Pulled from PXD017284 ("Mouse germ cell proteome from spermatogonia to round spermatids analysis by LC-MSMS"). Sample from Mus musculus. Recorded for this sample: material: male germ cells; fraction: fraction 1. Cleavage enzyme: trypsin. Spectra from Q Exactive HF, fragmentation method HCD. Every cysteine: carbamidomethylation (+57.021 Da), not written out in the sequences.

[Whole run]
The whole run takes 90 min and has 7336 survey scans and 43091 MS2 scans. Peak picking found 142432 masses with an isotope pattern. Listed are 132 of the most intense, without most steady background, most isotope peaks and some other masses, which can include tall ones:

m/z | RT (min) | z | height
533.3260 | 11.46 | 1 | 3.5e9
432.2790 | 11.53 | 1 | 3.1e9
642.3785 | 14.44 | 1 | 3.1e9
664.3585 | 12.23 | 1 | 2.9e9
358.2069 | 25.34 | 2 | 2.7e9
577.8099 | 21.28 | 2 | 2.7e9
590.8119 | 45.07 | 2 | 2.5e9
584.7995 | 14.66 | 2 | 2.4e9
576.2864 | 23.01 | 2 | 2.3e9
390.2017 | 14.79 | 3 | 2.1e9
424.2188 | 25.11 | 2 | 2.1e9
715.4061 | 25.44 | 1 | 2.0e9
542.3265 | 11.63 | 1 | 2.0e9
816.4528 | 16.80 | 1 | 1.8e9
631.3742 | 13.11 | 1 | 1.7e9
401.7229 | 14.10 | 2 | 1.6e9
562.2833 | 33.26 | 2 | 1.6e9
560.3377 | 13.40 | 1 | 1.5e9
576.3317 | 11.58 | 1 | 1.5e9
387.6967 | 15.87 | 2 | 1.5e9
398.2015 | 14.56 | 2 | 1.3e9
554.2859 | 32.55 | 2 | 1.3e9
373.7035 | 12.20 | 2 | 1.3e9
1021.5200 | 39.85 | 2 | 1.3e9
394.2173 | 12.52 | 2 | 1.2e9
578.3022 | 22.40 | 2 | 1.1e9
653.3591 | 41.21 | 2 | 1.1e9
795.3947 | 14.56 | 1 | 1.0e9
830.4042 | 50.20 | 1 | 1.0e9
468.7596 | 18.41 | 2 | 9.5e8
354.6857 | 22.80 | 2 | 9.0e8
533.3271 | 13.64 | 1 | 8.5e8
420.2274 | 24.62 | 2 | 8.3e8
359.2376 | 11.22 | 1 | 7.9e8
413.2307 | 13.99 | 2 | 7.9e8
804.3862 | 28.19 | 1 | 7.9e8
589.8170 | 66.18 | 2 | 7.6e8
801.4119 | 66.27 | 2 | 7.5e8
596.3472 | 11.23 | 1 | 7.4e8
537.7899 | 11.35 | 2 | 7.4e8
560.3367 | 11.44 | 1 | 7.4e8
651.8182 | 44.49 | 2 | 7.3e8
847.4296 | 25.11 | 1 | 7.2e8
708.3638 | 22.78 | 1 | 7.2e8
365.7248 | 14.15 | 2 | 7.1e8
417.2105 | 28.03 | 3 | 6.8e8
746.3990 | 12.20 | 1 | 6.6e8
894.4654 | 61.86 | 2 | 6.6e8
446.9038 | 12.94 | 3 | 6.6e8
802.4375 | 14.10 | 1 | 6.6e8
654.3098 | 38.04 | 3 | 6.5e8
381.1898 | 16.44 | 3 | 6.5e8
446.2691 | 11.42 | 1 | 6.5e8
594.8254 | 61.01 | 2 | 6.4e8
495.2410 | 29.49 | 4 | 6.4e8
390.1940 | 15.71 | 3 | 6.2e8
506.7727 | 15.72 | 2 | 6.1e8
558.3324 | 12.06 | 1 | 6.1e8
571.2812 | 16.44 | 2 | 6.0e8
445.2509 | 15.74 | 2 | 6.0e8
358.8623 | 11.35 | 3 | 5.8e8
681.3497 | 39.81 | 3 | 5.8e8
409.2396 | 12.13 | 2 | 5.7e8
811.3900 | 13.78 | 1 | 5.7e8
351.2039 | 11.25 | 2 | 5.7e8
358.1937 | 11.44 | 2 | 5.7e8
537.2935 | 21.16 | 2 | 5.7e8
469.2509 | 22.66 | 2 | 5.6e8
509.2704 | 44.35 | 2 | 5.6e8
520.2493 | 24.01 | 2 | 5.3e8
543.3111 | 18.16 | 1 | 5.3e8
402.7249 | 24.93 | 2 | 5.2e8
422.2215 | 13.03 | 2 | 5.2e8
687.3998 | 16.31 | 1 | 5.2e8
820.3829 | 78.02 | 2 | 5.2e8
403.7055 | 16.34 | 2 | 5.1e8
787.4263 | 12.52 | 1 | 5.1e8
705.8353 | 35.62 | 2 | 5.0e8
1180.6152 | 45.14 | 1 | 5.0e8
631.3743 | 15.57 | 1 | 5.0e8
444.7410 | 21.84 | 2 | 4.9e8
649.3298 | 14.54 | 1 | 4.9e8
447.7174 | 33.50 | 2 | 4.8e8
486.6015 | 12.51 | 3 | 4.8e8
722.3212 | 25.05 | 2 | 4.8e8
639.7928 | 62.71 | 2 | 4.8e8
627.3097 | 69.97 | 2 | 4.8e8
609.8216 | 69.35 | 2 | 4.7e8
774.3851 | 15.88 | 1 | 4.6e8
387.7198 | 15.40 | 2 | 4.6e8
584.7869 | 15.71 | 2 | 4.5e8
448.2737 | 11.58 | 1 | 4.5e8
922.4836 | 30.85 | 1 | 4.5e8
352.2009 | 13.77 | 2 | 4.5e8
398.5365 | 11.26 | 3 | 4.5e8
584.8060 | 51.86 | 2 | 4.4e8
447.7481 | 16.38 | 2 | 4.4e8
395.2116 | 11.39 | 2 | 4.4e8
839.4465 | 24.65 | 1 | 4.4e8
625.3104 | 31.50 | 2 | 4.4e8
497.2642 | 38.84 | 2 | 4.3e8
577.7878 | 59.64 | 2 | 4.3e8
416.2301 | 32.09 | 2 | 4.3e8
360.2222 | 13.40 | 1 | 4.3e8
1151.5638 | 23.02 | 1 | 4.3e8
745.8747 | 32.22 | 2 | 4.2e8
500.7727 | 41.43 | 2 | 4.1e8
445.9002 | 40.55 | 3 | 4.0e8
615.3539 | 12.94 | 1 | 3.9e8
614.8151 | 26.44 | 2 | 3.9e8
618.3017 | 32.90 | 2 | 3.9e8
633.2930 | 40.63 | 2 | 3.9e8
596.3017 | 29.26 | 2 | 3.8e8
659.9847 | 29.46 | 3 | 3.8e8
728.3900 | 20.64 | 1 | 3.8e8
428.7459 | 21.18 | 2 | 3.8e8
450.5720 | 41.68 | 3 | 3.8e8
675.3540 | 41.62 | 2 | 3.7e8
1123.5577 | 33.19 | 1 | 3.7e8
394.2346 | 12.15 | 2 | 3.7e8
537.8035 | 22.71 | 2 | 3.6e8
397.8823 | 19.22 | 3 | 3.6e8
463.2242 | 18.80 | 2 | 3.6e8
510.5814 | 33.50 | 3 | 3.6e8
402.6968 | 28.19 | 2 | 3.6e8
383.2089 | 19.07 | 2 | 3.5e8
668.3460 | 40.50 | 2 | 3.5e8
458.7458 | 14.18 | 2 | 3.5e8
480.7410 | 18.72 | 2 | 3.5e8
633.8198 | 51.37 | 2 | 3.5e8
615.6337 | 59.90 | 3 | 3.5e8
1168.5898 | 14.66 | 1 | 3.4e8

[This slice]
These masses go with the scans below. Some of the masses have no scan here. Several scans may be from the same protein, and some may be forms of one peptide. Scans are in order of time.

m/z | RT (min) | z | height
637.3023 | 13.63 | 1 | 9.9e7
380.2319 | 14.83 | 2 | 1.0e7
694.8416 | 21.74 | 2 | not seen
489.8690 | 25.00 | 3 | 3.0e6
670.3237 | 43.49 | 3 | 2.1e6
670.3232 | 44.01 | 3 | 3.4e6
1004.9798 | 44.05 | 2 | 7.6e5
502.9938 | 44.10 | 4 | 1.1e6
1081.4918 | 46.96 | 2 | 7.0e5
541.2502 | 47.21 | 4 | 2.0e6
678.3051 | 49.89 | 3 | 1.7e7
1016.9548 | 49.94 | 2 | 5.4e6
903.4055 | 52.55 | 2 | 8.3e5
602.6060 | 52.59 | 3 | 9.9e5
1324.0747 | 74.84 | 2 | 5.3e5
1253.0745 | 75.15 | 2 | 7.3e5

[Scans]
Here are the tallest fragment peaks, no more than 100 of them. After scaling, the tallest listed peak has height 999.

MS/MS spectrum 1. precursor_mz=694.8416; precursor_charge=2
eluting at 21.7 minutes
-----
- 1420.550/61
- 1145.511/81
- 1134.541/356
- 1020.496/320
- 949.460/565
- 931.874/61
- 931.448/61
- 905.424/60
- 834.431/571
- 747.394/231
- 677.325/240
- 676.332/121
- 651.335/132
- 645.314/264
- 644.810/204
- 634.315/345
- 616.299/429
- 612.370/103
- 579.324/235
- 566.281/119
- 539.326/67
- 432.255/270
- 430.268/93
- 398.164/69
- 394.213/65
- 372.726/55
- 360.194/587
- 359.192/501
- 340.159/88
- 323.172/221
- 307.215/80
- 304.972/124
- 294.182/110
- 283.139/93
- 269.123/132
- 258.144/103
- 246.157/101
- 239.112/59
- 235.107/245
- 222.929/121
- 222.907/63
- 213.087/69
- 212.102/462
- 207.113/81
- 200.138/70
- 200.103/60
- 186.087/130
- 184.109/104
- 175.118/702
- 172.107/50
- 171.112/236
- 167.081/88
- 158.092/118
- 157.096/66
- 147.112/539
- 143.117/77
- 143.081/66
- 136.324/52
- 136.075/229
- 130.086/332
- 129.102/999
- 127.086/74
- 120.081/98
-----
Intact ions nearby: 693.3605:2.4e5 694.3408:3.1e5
Fragment ions:
| m/z | ion |
|---|---|
| 147.112 | y1 |
| 432.255 | y3 |
| 634.315 | y5 |
| 747.394 | y6 |
| 834.431 | y7 |
| 949.460 | y8 |
| 1020.496 | y9 |
| 1134.541 | y10 |
| 616.299 | y11 2+ |
| 644.810 | y12 2+ |
| 157.096 | b2 |
| 130.086 | y1-NH3 |
| 258.144 | y2-H2O |
| 931.448 | y8-H2O |
| 129.102 | a2 |
| 158.092 | internal NA-CO |
| 184.109 | internal PN-CO |
| 186.087 | internal NA |
| 212.102 | internal PN |
| 269.123 | internal GPN |
| 283.139 | internal PNA |
| 340.159 | internal GPNA |
| 398.164 | internal PNAD |
| 645.314 | y12 2+ isotope |
Candidate: VGPNADSLSDREK isolated at M+1 [99%]
Source protein: Breast cancer type 1 susceptibility protein homolog (Brca1, P48754)

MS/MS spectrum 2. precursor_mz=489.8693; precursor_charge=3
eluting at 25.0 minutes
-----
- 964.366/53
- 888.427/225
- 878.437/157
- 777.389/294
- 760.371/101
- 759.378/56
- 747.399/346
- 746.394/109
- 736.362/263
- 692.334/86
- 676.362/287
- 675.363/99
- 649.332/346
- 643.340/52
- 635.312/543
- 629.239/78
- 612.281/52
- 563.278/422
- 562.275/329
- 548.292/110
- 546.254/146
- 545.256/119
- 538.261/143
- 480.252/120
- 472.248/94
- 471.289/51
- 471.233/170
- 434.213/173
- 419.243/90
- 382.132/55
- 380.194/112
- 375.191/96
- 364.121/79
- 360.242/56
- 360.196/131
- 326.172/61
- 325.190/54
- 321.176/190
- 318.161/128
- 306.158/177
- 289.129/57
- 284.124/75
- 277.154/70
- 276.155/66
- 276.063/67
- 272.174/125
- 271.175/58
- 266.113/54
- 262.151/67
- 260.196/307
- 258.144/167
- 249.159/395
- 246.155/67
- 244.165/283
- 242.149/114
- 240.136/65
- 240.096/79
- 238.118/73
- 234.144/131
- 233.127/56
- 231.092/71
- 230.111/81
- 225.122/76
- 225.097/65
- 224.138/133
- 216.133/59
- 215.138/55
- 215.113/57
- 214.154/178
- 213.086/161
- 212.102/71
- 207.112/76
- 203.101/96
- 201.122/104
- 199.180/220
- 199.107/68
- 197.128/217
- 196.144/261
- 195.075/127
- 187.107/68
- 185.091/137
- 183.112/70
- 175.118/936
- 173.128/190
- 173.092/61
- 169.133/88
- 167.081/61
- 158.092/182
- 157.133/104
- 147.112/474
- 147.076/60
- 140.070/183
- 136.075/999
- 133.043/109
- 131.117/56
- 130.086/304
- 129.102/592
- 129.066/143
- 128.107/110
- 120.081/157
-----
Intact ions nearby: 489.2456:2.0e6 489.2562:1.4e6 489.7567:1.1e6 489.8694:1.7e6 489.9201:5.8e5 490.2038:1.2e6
Fragment ions: nothing assigned
Candidate: unknown

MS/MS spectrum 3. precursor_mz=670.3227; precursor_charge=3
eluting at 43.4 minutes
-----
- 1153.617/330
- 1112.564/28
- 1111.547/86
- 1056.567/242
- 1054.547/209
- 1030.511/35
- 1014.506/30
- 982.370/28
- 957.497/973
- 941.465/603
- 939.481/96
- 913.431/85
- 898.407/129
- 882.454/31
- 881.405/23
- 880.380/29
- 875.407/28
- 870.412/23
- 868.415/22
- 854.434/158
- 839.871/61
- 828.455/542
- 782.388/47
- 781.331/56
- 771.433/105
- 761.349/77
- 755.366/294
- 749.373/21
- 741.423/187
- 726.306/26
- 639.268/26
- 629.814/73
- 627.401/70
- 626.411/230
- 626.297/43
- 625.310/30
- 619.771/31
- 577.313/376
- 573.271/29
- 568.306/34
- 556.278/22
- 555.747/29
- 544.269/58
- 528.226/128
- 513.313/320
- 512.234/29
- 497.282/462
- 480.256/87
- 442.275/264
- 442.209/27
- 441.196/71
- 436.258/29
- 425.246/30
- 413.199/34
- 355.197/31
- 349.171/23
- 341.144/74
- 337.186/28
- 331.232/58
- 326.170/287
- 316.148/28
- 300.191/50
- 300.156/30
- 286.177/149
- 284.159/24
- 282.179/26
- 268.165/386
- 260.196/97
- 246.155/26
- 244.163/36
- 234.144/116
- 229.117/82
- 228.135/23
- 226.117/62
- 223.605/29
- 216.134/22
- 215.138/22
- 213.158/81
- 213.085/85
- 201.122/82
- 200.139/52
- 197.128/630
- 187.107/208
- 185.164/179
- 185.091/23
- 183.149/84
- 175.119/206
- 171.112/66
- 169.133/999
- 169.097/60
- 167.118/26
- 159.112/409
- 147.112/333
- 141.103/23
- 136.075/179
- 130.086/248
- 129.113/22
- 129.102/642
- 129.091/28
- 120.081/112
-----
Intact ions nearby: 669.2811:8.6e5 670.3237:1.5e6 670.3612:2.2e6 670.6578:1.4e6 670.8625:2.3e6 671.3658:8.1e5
Fragment ions:
| m/z | ion |
|---|---|
| 147.112 | y1 |
| 260.196 | y2 |
| 331.232 | y3 |
| 771.433 | y7 |
| 1014.506 | y9 |
| 1111.547 | y10 |
| 556.278 | y10 2+ |
| 761.349 | b7 |
| 898.407 | b8 |
| 555.747 | b10 2+ |
| 619.771 | b11 2+ |
| 839.871 | b15 2+ |
| 129.102 | y1-H2O |
| 130.086 | y1-NH3 |
| 882.454 | y8-NH3 |
| 441.196 | b8-NH3 2+ |
| 870.412 | a8 |
Candidate: KMN(deam)GTLDHPDQPDLDAIK [75%]
Source protein: Isoform 4 of CUGBP Elav-like family member 1 (Celf1, P28659-4), if the peptide is right

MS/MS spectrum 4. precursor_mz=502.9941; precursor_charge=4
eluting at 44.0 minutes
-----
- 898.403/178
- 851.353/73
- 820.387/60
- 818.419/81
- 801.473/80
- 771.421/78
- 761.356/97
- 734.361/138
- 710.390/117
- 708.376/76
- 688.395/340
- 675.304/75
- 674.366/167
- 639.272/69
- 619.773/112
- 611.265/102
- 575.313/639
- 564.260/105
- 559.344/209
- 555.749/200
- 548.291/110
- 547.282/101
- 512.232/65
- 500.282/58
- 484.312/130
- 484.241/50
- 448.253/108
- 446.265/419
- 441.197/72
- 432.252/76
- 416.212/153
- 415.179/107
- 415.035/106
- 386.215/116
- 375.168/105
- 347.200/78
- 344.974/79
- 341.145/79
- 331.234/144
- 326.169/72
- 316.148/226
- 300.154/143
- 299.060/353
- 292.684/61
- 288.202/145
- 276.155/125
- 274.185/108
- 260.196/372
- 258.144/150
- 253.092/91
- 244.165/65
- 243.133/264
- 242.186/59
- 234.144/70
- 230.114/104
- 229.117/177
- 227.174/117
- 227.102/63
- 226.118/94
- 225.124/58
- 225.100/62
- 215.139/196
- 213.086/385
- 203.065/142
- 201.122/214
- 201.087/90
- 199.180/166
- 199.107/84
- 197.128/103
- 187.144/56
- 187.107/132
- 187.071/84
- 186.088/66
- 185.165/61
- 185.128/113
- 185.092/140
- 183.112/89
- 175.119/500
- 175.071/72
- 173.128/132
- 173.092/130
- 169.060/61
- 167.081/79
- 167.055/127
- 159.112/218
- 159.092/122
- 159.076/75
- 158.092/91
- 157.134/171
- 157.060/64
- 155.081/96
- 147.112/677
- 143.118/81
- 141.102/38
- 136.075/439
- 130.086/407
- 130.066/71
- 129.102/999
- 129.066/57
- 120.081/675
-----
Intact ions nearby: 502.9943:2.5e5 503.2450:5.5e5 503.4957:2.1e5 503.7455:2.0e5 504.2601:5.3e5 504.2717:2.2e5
Fragment ions:
| m/z | ion |
|---|---|
| 147.112 | y1 |
| 260.196 | y2 |
| 331.234 | y3 |
| 446.265 | y4 |
| 559.344 | y5 |
| 674.366 | y6 |
| 771.421 | y7 |
| 386.215 | y7 2+ |
| 375.168 | b3 |
| 761.356 | b7 |
| 898.403 | b8 |
| 555.749 | b10 2+ |
| 619.773 | b11 2+ |
| 129.102 | y1-H2O |
| 130.086 | y1-NH3 |
| 242.186 | y2-H2O |
| 547.282 | y10-H2O 2+ |
| 441.197 | b8-NH3 2+ |
| 611.265 | b11-NH3 2+ |
| 300.154 | internal LDA |
| 326.169 | internal PDL |
| 341.145 | internal PDQ |
| 415.179 | internal DLDA |
| 512.232 | internal PDLDA |
Candidate: KMN(deam)GTLDHPDQPDLDAIK [95%]
Source protein: Isoform 4 of CUGBP Elav-like family member 1 (Celf1, P28659-4)

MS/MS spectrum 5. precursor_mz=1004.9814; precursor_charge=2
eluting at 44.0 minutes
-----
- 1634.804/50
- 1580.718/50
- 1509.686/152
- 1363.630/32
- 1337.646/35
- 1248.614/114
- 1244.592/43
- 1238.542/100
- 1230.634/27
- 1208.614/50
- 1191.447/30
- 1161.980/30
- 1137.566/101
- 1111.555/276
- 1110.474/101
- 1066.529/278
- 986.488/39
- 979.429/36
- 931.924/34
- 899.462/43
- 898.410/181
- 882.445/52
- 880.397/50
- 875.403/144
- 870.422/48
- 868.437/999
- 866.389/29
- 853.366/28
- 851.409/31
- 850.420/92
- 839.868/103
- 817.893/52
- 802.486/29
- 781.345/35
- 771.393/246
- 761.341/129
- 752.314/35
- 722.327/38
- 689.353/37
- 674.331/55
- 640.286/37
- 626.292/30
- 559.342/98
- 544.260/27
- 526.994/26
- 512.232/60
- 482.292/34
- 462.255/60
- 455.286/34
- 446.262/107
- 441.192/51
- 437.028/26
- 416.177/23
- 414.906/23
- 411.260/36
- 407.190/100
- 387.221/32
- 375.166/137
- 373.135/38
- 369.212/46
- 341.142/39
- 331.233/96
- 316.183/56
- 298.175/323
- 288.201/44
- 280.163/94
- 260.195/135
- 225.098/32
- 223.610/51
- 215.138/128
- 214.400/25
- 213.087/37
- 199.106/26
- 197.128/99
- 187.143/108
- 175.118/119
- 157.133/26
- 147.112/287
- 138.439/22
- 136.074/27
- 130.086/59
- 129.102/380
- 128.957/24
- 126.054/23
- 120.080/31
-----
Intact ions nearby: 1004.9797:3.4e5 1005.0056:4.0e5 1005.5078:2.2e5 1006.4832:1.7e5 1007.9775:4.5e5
Same neutral mass as scan 4, in a different charge state and at about the same time. Shared peaks include that scan's b3, b7, b8, y1, y2, y3, y4 and y5.
Fragment ions:
| m/z | ion |
|---|---|
| 147.112 | y1 |
| 260.195 | y2 |
| 331.233 | y3 |
| 446.262 | y4 |
| 559.342 | y5 |
| 899.462 | y8 |
| 1111.555 | y10 |
| 1248.614 | y11 |
| 1363.630 | y12 |
| 1634.804 | y15 |
| 817.893 | y15 2+ |
| 375.166 | b3 |
| 761.341 | b7 |
| 898.410 | b8 |
| 1110.474 | b10 |
| 1238.542 | b11 |
| 839.868 | b15 2+ |
| 875.403 | b16 2+ |
| 931.924 | b17 2+ |
| 129.102 | y1-H2O |
| 130.086 | y1-NH3 |
| 882.445 | y8-NH3 |
| 880.397 | b8-H2O |
| 866.389 | b16-H2O 2+ |
| 341.142 | internal PDQ |
| 512.232 | internal PDLDA |
Candidate: KMN(deam)GTLDHPDQPDLDAIK [99%]
Source protein: Isoform 4 of CUGBP Elav-like family member 1 (Celf1, P28659-4)

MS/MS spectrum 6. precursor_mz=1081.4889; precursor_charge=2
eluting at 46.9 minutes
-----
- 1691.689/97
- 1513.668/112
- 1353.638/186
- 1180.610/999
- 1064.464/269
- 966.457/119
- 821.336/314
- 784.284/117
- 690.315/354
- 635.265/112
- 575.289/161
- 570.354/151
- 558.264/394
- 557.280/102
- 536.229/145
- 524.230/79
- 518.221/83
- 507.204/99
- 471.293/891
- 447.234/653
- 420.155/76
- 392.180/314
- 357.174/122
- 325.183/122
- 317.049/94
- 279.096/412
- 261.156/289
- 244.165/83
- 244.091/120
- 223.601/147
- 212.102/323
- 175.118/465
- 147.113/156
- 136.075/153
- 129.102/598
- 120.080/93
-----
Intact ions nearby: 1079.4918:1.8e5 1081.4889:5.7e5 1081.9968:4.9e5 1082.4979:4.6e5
Fragment ions:
| m/z | ion |
|---|---|
| 147.113 | y1 |
| 471.293 | y4 |
| 570.354 | y5 |
| 1353.638 | y12 |
| 1513.668 | y13 |
| 536.229 | b4 |
| 1691.689 | b14 |
| 129.102 | y1-H2O |
| 518.221 | b4-H2O |
| 325.183 | internal PNI |
| 136.075 | Y immonium |
Candidate: KYEDICPSTHN(deam)MDVPNIK [75%]
Source protein: Eukaryotic translation initiation factor 5A-1 (Eif5a, P63242) (or a close relative), if the peptide is right

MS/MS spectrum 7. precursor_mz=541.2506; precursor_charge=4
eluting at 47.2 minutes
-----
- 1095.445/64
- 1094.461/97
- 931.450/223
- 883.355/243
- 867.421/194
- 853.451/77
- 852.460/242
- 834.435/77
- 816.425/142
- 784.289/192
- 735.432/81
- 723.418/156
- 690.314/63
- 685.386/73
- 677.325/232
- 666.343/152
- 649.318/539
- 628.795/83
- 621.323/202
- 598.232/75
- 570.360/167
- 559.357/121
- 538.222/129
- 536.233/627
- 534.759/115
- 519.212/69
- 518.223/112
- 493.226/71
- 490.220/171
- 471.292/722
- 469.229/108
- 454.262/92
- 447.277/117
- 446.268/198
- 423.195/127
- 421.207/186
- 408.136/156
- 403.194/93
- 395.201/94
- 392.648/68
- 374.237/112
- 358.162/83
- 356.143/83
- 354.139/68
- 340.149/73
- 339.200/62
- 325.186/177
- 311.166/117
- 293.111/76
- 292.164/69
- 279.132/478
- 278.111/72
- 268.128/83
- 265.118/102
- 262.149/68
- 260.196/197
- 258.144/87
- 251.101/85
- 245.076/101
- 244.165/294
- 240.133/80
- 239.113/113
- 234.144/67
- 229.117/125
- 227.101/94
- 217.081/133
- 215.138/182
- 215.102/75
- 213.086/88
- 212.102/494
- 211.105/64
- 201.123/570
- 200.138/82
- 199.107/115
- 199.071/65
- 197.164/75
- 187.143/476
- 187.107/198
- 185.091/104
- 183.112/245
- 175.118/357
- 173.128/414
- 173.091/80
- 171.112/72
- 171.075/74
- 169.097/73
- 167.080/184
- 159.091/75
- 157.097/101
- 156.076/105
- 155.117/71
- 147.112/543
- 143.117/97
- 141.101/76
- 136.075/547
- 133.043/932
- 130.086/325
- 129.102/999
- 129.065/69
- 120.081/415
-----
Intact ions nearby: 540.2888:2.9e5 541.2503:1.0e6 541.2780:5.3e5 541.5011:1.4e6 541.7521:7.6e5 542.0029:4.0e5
Fragment ions:
| m/z | ion |
|---|---|
| 147.112 | y1 |
| 260.196 | y2 |
| 374.237 | y3 |
| 471.292 | y4 |
| 570.360 | y5 |
| 685.386 | y6 |
| 816.425 | y7 |
| 931.450 | y8 |
| 534.759 | y9 2+ |
| 628.795 | y11 2+ |
| 677.325 | y12 2+ |
| 292.164 | b2 |
| 421.207 | b3 |
| 211.105 | b3 2+ |
| 536.233 | b4 |
| 649.318 | b5 |
| 129.102 | y1-H2O |
| 130.086 | y1-NH3 |
| 454.262 | y4-NH3 |
| 403.194 | b3-H2O |
| 518.223 | b4-H2O |
| 519.212 | b4-NH3 |
| 621.323 | a5 |
| 325.186 | internal PNI |
| 340.149 | internal EDI-H2O |
| 354.139 | internal THN(deam) |
| 358.162 | internal EDI |
| 408.136 | internal YED |
| 423.195 | internal PSTH |
| 538.222 | internal PSTHN(deam) |
| 133.043 | C(cam) immonium |
| 136.075 | Y immonium |
Candidate: KYEDICPSTHN(deam)MDVPNIK [99%]
Source protein: Eukaryotic translation initiation factor 5A-1 (Eif5a, P63242) (or a close relative)

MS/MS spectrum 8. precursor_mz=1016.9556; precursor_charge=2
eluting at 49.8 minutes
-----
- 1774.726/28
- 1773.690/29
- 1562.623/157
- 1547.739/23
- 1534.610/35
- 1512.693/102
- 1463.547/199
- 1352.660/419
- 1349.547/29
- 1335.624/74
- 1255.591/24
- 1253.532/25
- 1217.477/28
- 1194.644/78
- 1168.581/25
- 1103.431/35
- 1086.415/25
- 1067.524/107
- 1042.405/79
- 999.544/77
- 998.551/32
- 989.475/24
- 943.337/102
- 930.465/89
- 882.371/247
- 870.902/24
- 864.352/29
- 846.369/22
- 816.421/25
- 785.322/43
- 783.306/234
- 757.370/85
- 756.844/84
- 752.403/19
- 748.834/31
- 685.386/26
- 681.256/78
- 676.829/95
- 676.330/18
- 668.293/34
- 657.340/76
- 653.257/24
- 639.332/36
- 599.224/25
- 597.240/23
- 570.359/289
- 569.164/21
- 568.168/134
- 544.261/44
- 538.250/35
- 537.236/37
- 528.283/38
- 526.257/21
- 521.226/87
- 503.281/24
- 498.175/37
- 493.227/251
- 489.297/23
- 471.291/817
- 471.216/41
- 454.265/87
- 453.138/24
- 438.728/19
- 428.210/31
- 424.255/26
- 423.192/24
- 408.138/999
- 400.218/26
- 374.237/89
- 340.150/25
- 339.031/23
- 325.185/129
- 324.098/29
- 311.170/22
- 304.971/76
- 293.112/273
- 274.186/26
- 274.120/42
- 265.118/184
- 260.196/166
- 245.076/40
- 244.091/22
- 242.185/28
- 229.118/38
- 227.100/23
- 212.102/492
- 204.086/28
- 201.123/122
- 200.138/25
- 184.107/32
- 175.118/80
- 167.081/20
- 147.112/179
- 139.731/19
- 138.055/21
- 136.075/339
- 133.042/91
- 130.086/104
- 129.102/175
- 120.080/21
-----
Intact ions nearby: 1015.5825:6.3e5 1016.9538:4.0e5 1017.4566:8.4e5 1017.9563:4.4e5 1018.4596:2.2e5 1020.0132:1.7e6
Compared with scan 7, the neutral mass is about 129.08 Da lighter. Shared peaks include that scan's y1, y2, y3, y4, y5, y6 and y7.
Fragment ions:
| m/z | ion |
|---|---|
| 147.112 | y1 |
| 260.196 | y2 |
| 374.237 | y3 |
| 471.291 | y4 |
| 570.359 | y5 |
| 685.386 | y6 |
| 816.421 | y7 |
| 930.465 | y8 |
| 1067.524 | y9 |
| 1168.581 | y10 |
| 1255.591 | y11 |
| 1352.660 | y12 |
| 676.829 | y12 2+ |
| 1512.693 | y13 |
| 756.844 | y13 2+ |
| 870.902 | y15 2+ |
| 293.112 | b2 |
| 408.138 | b3 |
| 521.226 | b4 |
| 681.256 | b5 |
| 1103.431 | b9 |
| 1217.477 | b10 |
| 1463.547 | b12 |
| 1562.623 | b13 |
| 1773.690 | b15 |
| 129.102 | y1-H2O |
| 130.086 | y1-NH3 |
| 242.185 | y2-H2O |
| 454.265 | y4-NH3 |
| 1335.624 | y12-NH3 |
| 265.118 | a2 |
| 493.227 | a4 |
| 653.257 | a5 |
| 184.107 | internal PN-CO |
| 201.123 | internal DI-CO |
| 212.102 | internal PN |
| 229.118 | internal DI |
| 245.076 | internal ED |
| 274.120 | internal IC |
| 311.170 | internal VPN |
| 325.185 | internal PNI |
| 424.255 | internal VPNI |
| 498.175 | internal HNMD |
| 537.236 | internal PSTHN |
| 133.042 | C(cam) immonium |
| 136.075 | Y immonium |
Candidate: YEDICPSTHNMDVPNIK [99%]
Source protein: Eukaryotic translation initiation factor 5A-1 (Eif5a, P63242) (or a close relative)

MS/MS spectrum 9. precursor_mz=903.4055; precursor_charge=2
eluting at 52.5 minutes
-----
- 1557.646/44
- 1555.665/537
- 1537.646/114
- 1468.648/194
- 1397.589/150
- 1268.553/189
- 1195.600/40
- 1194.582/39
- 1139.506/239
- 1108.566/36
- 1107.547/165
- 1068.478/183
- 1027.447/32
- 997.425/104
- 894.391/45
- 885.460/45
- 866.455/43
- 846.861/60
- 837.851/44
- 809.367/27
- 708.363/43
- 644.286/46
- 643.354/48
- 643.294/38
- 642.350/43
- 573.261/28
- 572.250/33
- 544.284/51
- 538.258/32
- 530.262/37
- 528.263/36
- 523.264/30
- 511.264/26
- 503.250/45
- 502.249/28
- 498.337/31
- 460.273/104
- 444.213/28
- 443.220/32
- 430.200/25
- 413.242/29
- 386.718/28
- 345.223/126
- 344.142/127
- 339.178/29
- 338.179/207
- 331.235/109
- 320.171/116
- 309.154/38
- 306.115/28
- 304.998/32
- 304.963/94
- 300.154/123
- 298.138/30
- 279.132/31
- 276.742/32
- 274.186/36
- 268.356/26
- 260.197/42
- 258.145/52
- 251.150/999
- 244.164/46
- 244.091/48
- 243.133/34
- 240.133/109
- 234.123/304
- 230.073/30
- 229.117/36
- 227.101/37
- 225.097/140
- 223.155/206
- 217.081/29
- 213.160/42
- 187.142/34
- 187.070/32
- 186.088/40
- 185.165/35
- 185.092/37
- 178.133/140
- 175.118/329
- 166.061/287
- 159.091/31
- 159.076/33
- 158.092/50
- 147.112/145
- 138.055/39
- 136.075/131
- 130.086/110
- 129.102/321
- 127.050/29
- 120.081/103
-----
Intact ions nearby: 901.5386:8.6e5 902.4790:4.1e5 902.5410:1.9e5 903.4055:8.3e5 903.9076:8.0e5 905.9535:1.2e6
Fragment ions:
| m/z | ion |
|---|---|
| 175.118 | y1 |
| 345.223 | y3 |
| 708.363 | y6 |
| 997.425 | y8 |
| 1068.478 | y9 |
| 1139.506 | y10 |
| 1268.553 | y11 |
| 1397.589 | y12 |
| 1468.648 | y13 |
| 1555.665 | y14 |
| 846.861 | y15 2+ |
| 251.150 | b2 |
| 338.179 | b3 |
| 538.258 | b5 |
| 809.367 | b8 |
| 158.092 | y1-NH3 |
| 1537.646 | y14-H2O |
| 837.851 | y15-H2O 2+ |
| 320.171 | b3-H2O |
| 223.155 | a2 |
| 894.391 | prec-H2O 2+ |
| 159.076 | internal SA |
| 187.070 | internal EG |
| 217.081 | internal SE |
| 225.097 | internal HS |
| 300.154 | internal EGI |
| 120.081 | F immonium |
Candidate: LHSAEEAACEFSEGIR [99%]
Source protein: Breast cancer type 1 susceptibility protein homolog (Brca1, P48754)

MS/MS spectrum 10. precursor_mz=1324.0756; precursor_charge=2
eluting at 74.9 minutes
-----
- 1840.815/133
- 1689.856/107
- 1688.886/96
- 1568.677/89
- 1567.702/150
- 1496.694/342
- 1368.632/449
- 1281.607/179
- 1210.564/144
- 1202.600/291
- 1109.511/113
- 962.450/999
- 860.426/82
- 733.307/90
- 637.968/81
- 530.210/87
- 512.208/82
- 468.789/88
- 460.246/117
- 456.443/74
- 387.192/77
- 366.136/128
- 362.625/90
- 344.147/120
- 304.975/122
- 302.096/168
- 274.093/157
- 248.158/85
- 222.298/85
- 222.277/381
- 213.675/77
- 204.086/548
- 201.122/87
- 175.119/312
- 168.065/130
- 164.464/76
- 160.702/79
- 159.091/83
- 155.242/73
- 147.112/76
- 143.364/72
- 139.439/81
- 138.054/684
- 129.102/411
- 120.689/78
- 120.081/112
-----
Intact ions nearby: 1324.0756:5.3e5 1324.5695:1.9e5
Fragment ions:
| m/z | ion |
|---|---|
| 175.119 | y1 |
| 962.450 | y8 |
| 1109.511 | y9 |
| 1210.564 | y10 |
| 1281.607 | y11 |
| 1368.632 | y12 |
| 1496.694 | y14 |
| 1567.702 | y15 |
| 1840.815 | y18 |
| 302.096 | b3 |
| 530.210 | b5 |
| 120.081 | F immonium |
Candidate: ADDLDFETGDAGASATFPMQCSALR isolated at M+1 [90%]
Source protein: Eukaryotic translation initiation factor 5A-1 (Eif5a, P63242)

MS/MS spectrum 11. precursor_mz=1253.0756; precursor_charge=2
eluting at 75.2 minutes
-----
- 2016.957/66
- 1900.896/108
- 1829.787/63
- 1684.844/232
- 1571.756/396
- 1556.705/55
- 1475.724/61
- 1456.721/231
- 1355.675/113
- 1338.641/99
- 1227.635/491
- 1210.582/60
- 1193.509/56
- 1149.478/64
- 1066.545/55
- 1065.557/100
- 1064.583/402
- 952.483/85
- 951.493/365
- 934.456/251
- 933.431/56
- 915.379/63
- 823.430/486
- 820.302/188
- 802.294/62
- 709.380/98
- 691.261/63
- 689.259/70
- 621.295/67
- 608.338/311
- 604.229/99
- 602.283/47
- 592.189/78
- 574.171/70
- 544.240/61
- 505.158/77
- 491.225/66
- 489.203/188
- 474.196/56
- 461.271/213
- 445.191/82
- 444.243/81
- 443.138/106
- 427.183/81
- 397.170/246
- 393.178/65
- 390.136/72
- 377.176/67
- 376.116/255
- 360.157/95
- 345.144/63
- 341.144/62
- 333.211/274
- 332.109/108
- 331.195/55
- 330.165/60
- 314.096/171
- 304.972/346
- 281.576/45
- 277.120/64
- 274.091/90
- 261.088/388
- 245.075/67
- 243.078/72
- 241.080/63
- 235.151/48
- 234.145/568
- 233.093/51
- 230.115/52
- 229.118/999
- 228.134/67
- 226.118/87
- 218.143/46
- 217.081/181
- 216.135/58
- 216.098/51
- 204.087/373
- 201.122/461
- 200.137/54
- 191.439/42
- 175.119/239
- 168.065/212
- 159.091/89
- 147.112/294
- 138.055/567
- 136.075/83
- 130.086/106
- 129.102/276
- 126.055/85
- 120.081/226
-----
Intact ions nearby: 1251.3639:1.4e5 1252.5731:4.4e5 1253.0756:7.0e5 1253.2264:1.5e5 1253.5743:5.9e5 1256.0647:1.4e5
Fragment ions:
| m/z | ion |
|---|---|
| 147.112 | y1 |
| 234.145 | y2 |
| 333.211 | y3 |
| 461.271 | y4 |
| 608.338 | y5 |
| 709.380 | y6 |
| 823.430 | y7 |
| 951.493 | y8 |
| 1064.583 | y9 |
| 1227.635 | y10 |
| 1355.675 | y11 |
| 1456.721 | y12 |
| 1571.756 | y13 |
| 1684.844 | y14 |
| 1900.896 | y16 |
| 229.118 | b2 |
| 360.157 | b3 |
| 489.203 | b4 |
| 604.229 | b5 |
| 691.261 | b6 |
| 820.302 | b7 |
| 1149.478 | b10 |
| 129.102 | y1-H2O |
| 130.086 | y1-NH3 |
| 216.135 | y2-H2O |
| 444.243 | y4-NH3 |
| 934.456 | y8-NH3 |
| 802.294 | b7-H2O |
| 915.379 | b8-H2O |
| 201.122 | a2 |
| 200.137 | internal QV-CO |
| 216.098 | internal NT |
| 217.081 | internal SE |
| 228.134 | internal QV |
| 230.115 | internal TQ |
| 233.093 | internal EM-CO |
| 243.078 | internal EM-H2O |
| 245.075 | internal ED |
| 261.088 | internal EM |
| 314.096 | internal EDS-H2O |
| 330.165 | internal SEL |
| 332.109 | internal EDS |
| 376.116 | internal MED |
| 393.178 | internal TQY |
| 445.191 | internal DSEL |
| 491.225 | internal QNTF |
| 505.158 | internal EMED |
| 120.081 | F immonium |
| 136.075 | Y immonium |
Candidate: VEMEDSELDTQYLQNTFQVSK isolated at M+1 [99%]
Source protein: Breast cancer type 1 susceptibility protein homolog (Brca1, P48754)

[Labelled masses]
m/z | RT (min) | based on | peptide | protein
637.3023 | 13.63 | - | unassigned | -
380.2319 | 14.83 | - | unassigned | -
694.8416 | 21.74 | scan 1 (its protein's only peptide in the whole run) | VGPNADSLSDREK isolated at M+1 | Brca1 (rests on one peptide)
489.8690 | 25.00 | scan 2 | unassigned | -
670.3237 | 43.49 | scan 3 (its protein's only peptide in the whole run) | KMN(deam)GTLDHPDQPDLDAIK (uncertain) | Celf1, if the peptide is right (rests on one peptide)
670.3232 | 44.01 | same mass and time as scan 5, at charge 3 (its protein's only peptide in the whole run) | KMN(deam)GTLDHPDQPDLDAIK | Celf1 (rests on one peptide)
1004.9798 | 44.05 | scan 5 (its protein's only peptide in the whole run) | KMN(deam)GTLDHPDQPDLDAIK | Celf1 (rests on one peptide)
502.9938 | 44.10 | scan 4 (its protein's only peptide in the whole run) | KMN(deam)GTLDHPDQPDLDAIK | Celf1 (rests on one peptide)
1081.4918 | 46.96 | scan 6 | KYEDICPSTHN(deam)MDVPNIK (uncertain) | Eif5a (or a close relative), if the peptide is right
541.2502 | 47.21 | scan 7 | KYEDICPSTHN(deam)MDVPNIK | Eif5a (or a close relative)
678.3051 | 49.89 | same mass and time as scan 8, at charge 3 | YEDICPSTHNMDVPNIK | Eif5a (or a close relative)
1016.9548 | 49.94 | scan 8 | YEDICPSTHNMDVPNIK | Eif5a (or a close relative)
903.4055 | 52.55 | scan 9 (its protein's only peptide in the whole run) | LHSAEEAACEFSEGIR | Brca1 (rests on one peptide)
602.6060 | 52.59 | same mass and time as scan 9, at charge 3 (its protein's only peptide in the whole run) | LHSAEEAACEFSEGIR | Brca1 (rests on one peptide)
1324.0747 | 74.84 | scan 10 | ADDLDFETGDAGASATFPMQCSALR isolated at M+1 | Eif5a
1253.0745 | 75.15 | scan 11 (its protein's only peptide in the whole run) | VEMEDSELDTQYLQNTFQVSK isolated at M+1 | Brca1 (rests on one peptide)

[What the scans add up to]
- Scans 1, 9 and 11: 3 peptides of Breast cancer type 1 susceptibility protein homolog (Brca1, P48754). These scans cover residues 217-232, 337-349 and 835-855 of its 1812 residues.
- Scans 7, 8 and 10: 3 peptides of Eukaryotic translation initiation factor 5A-1 (Eif5a, P63242). These scans cover residues 2-26 and 68-85 of its 154 residues. 2 of the peptides could also come from a close relative. Scan 6 may belong here too.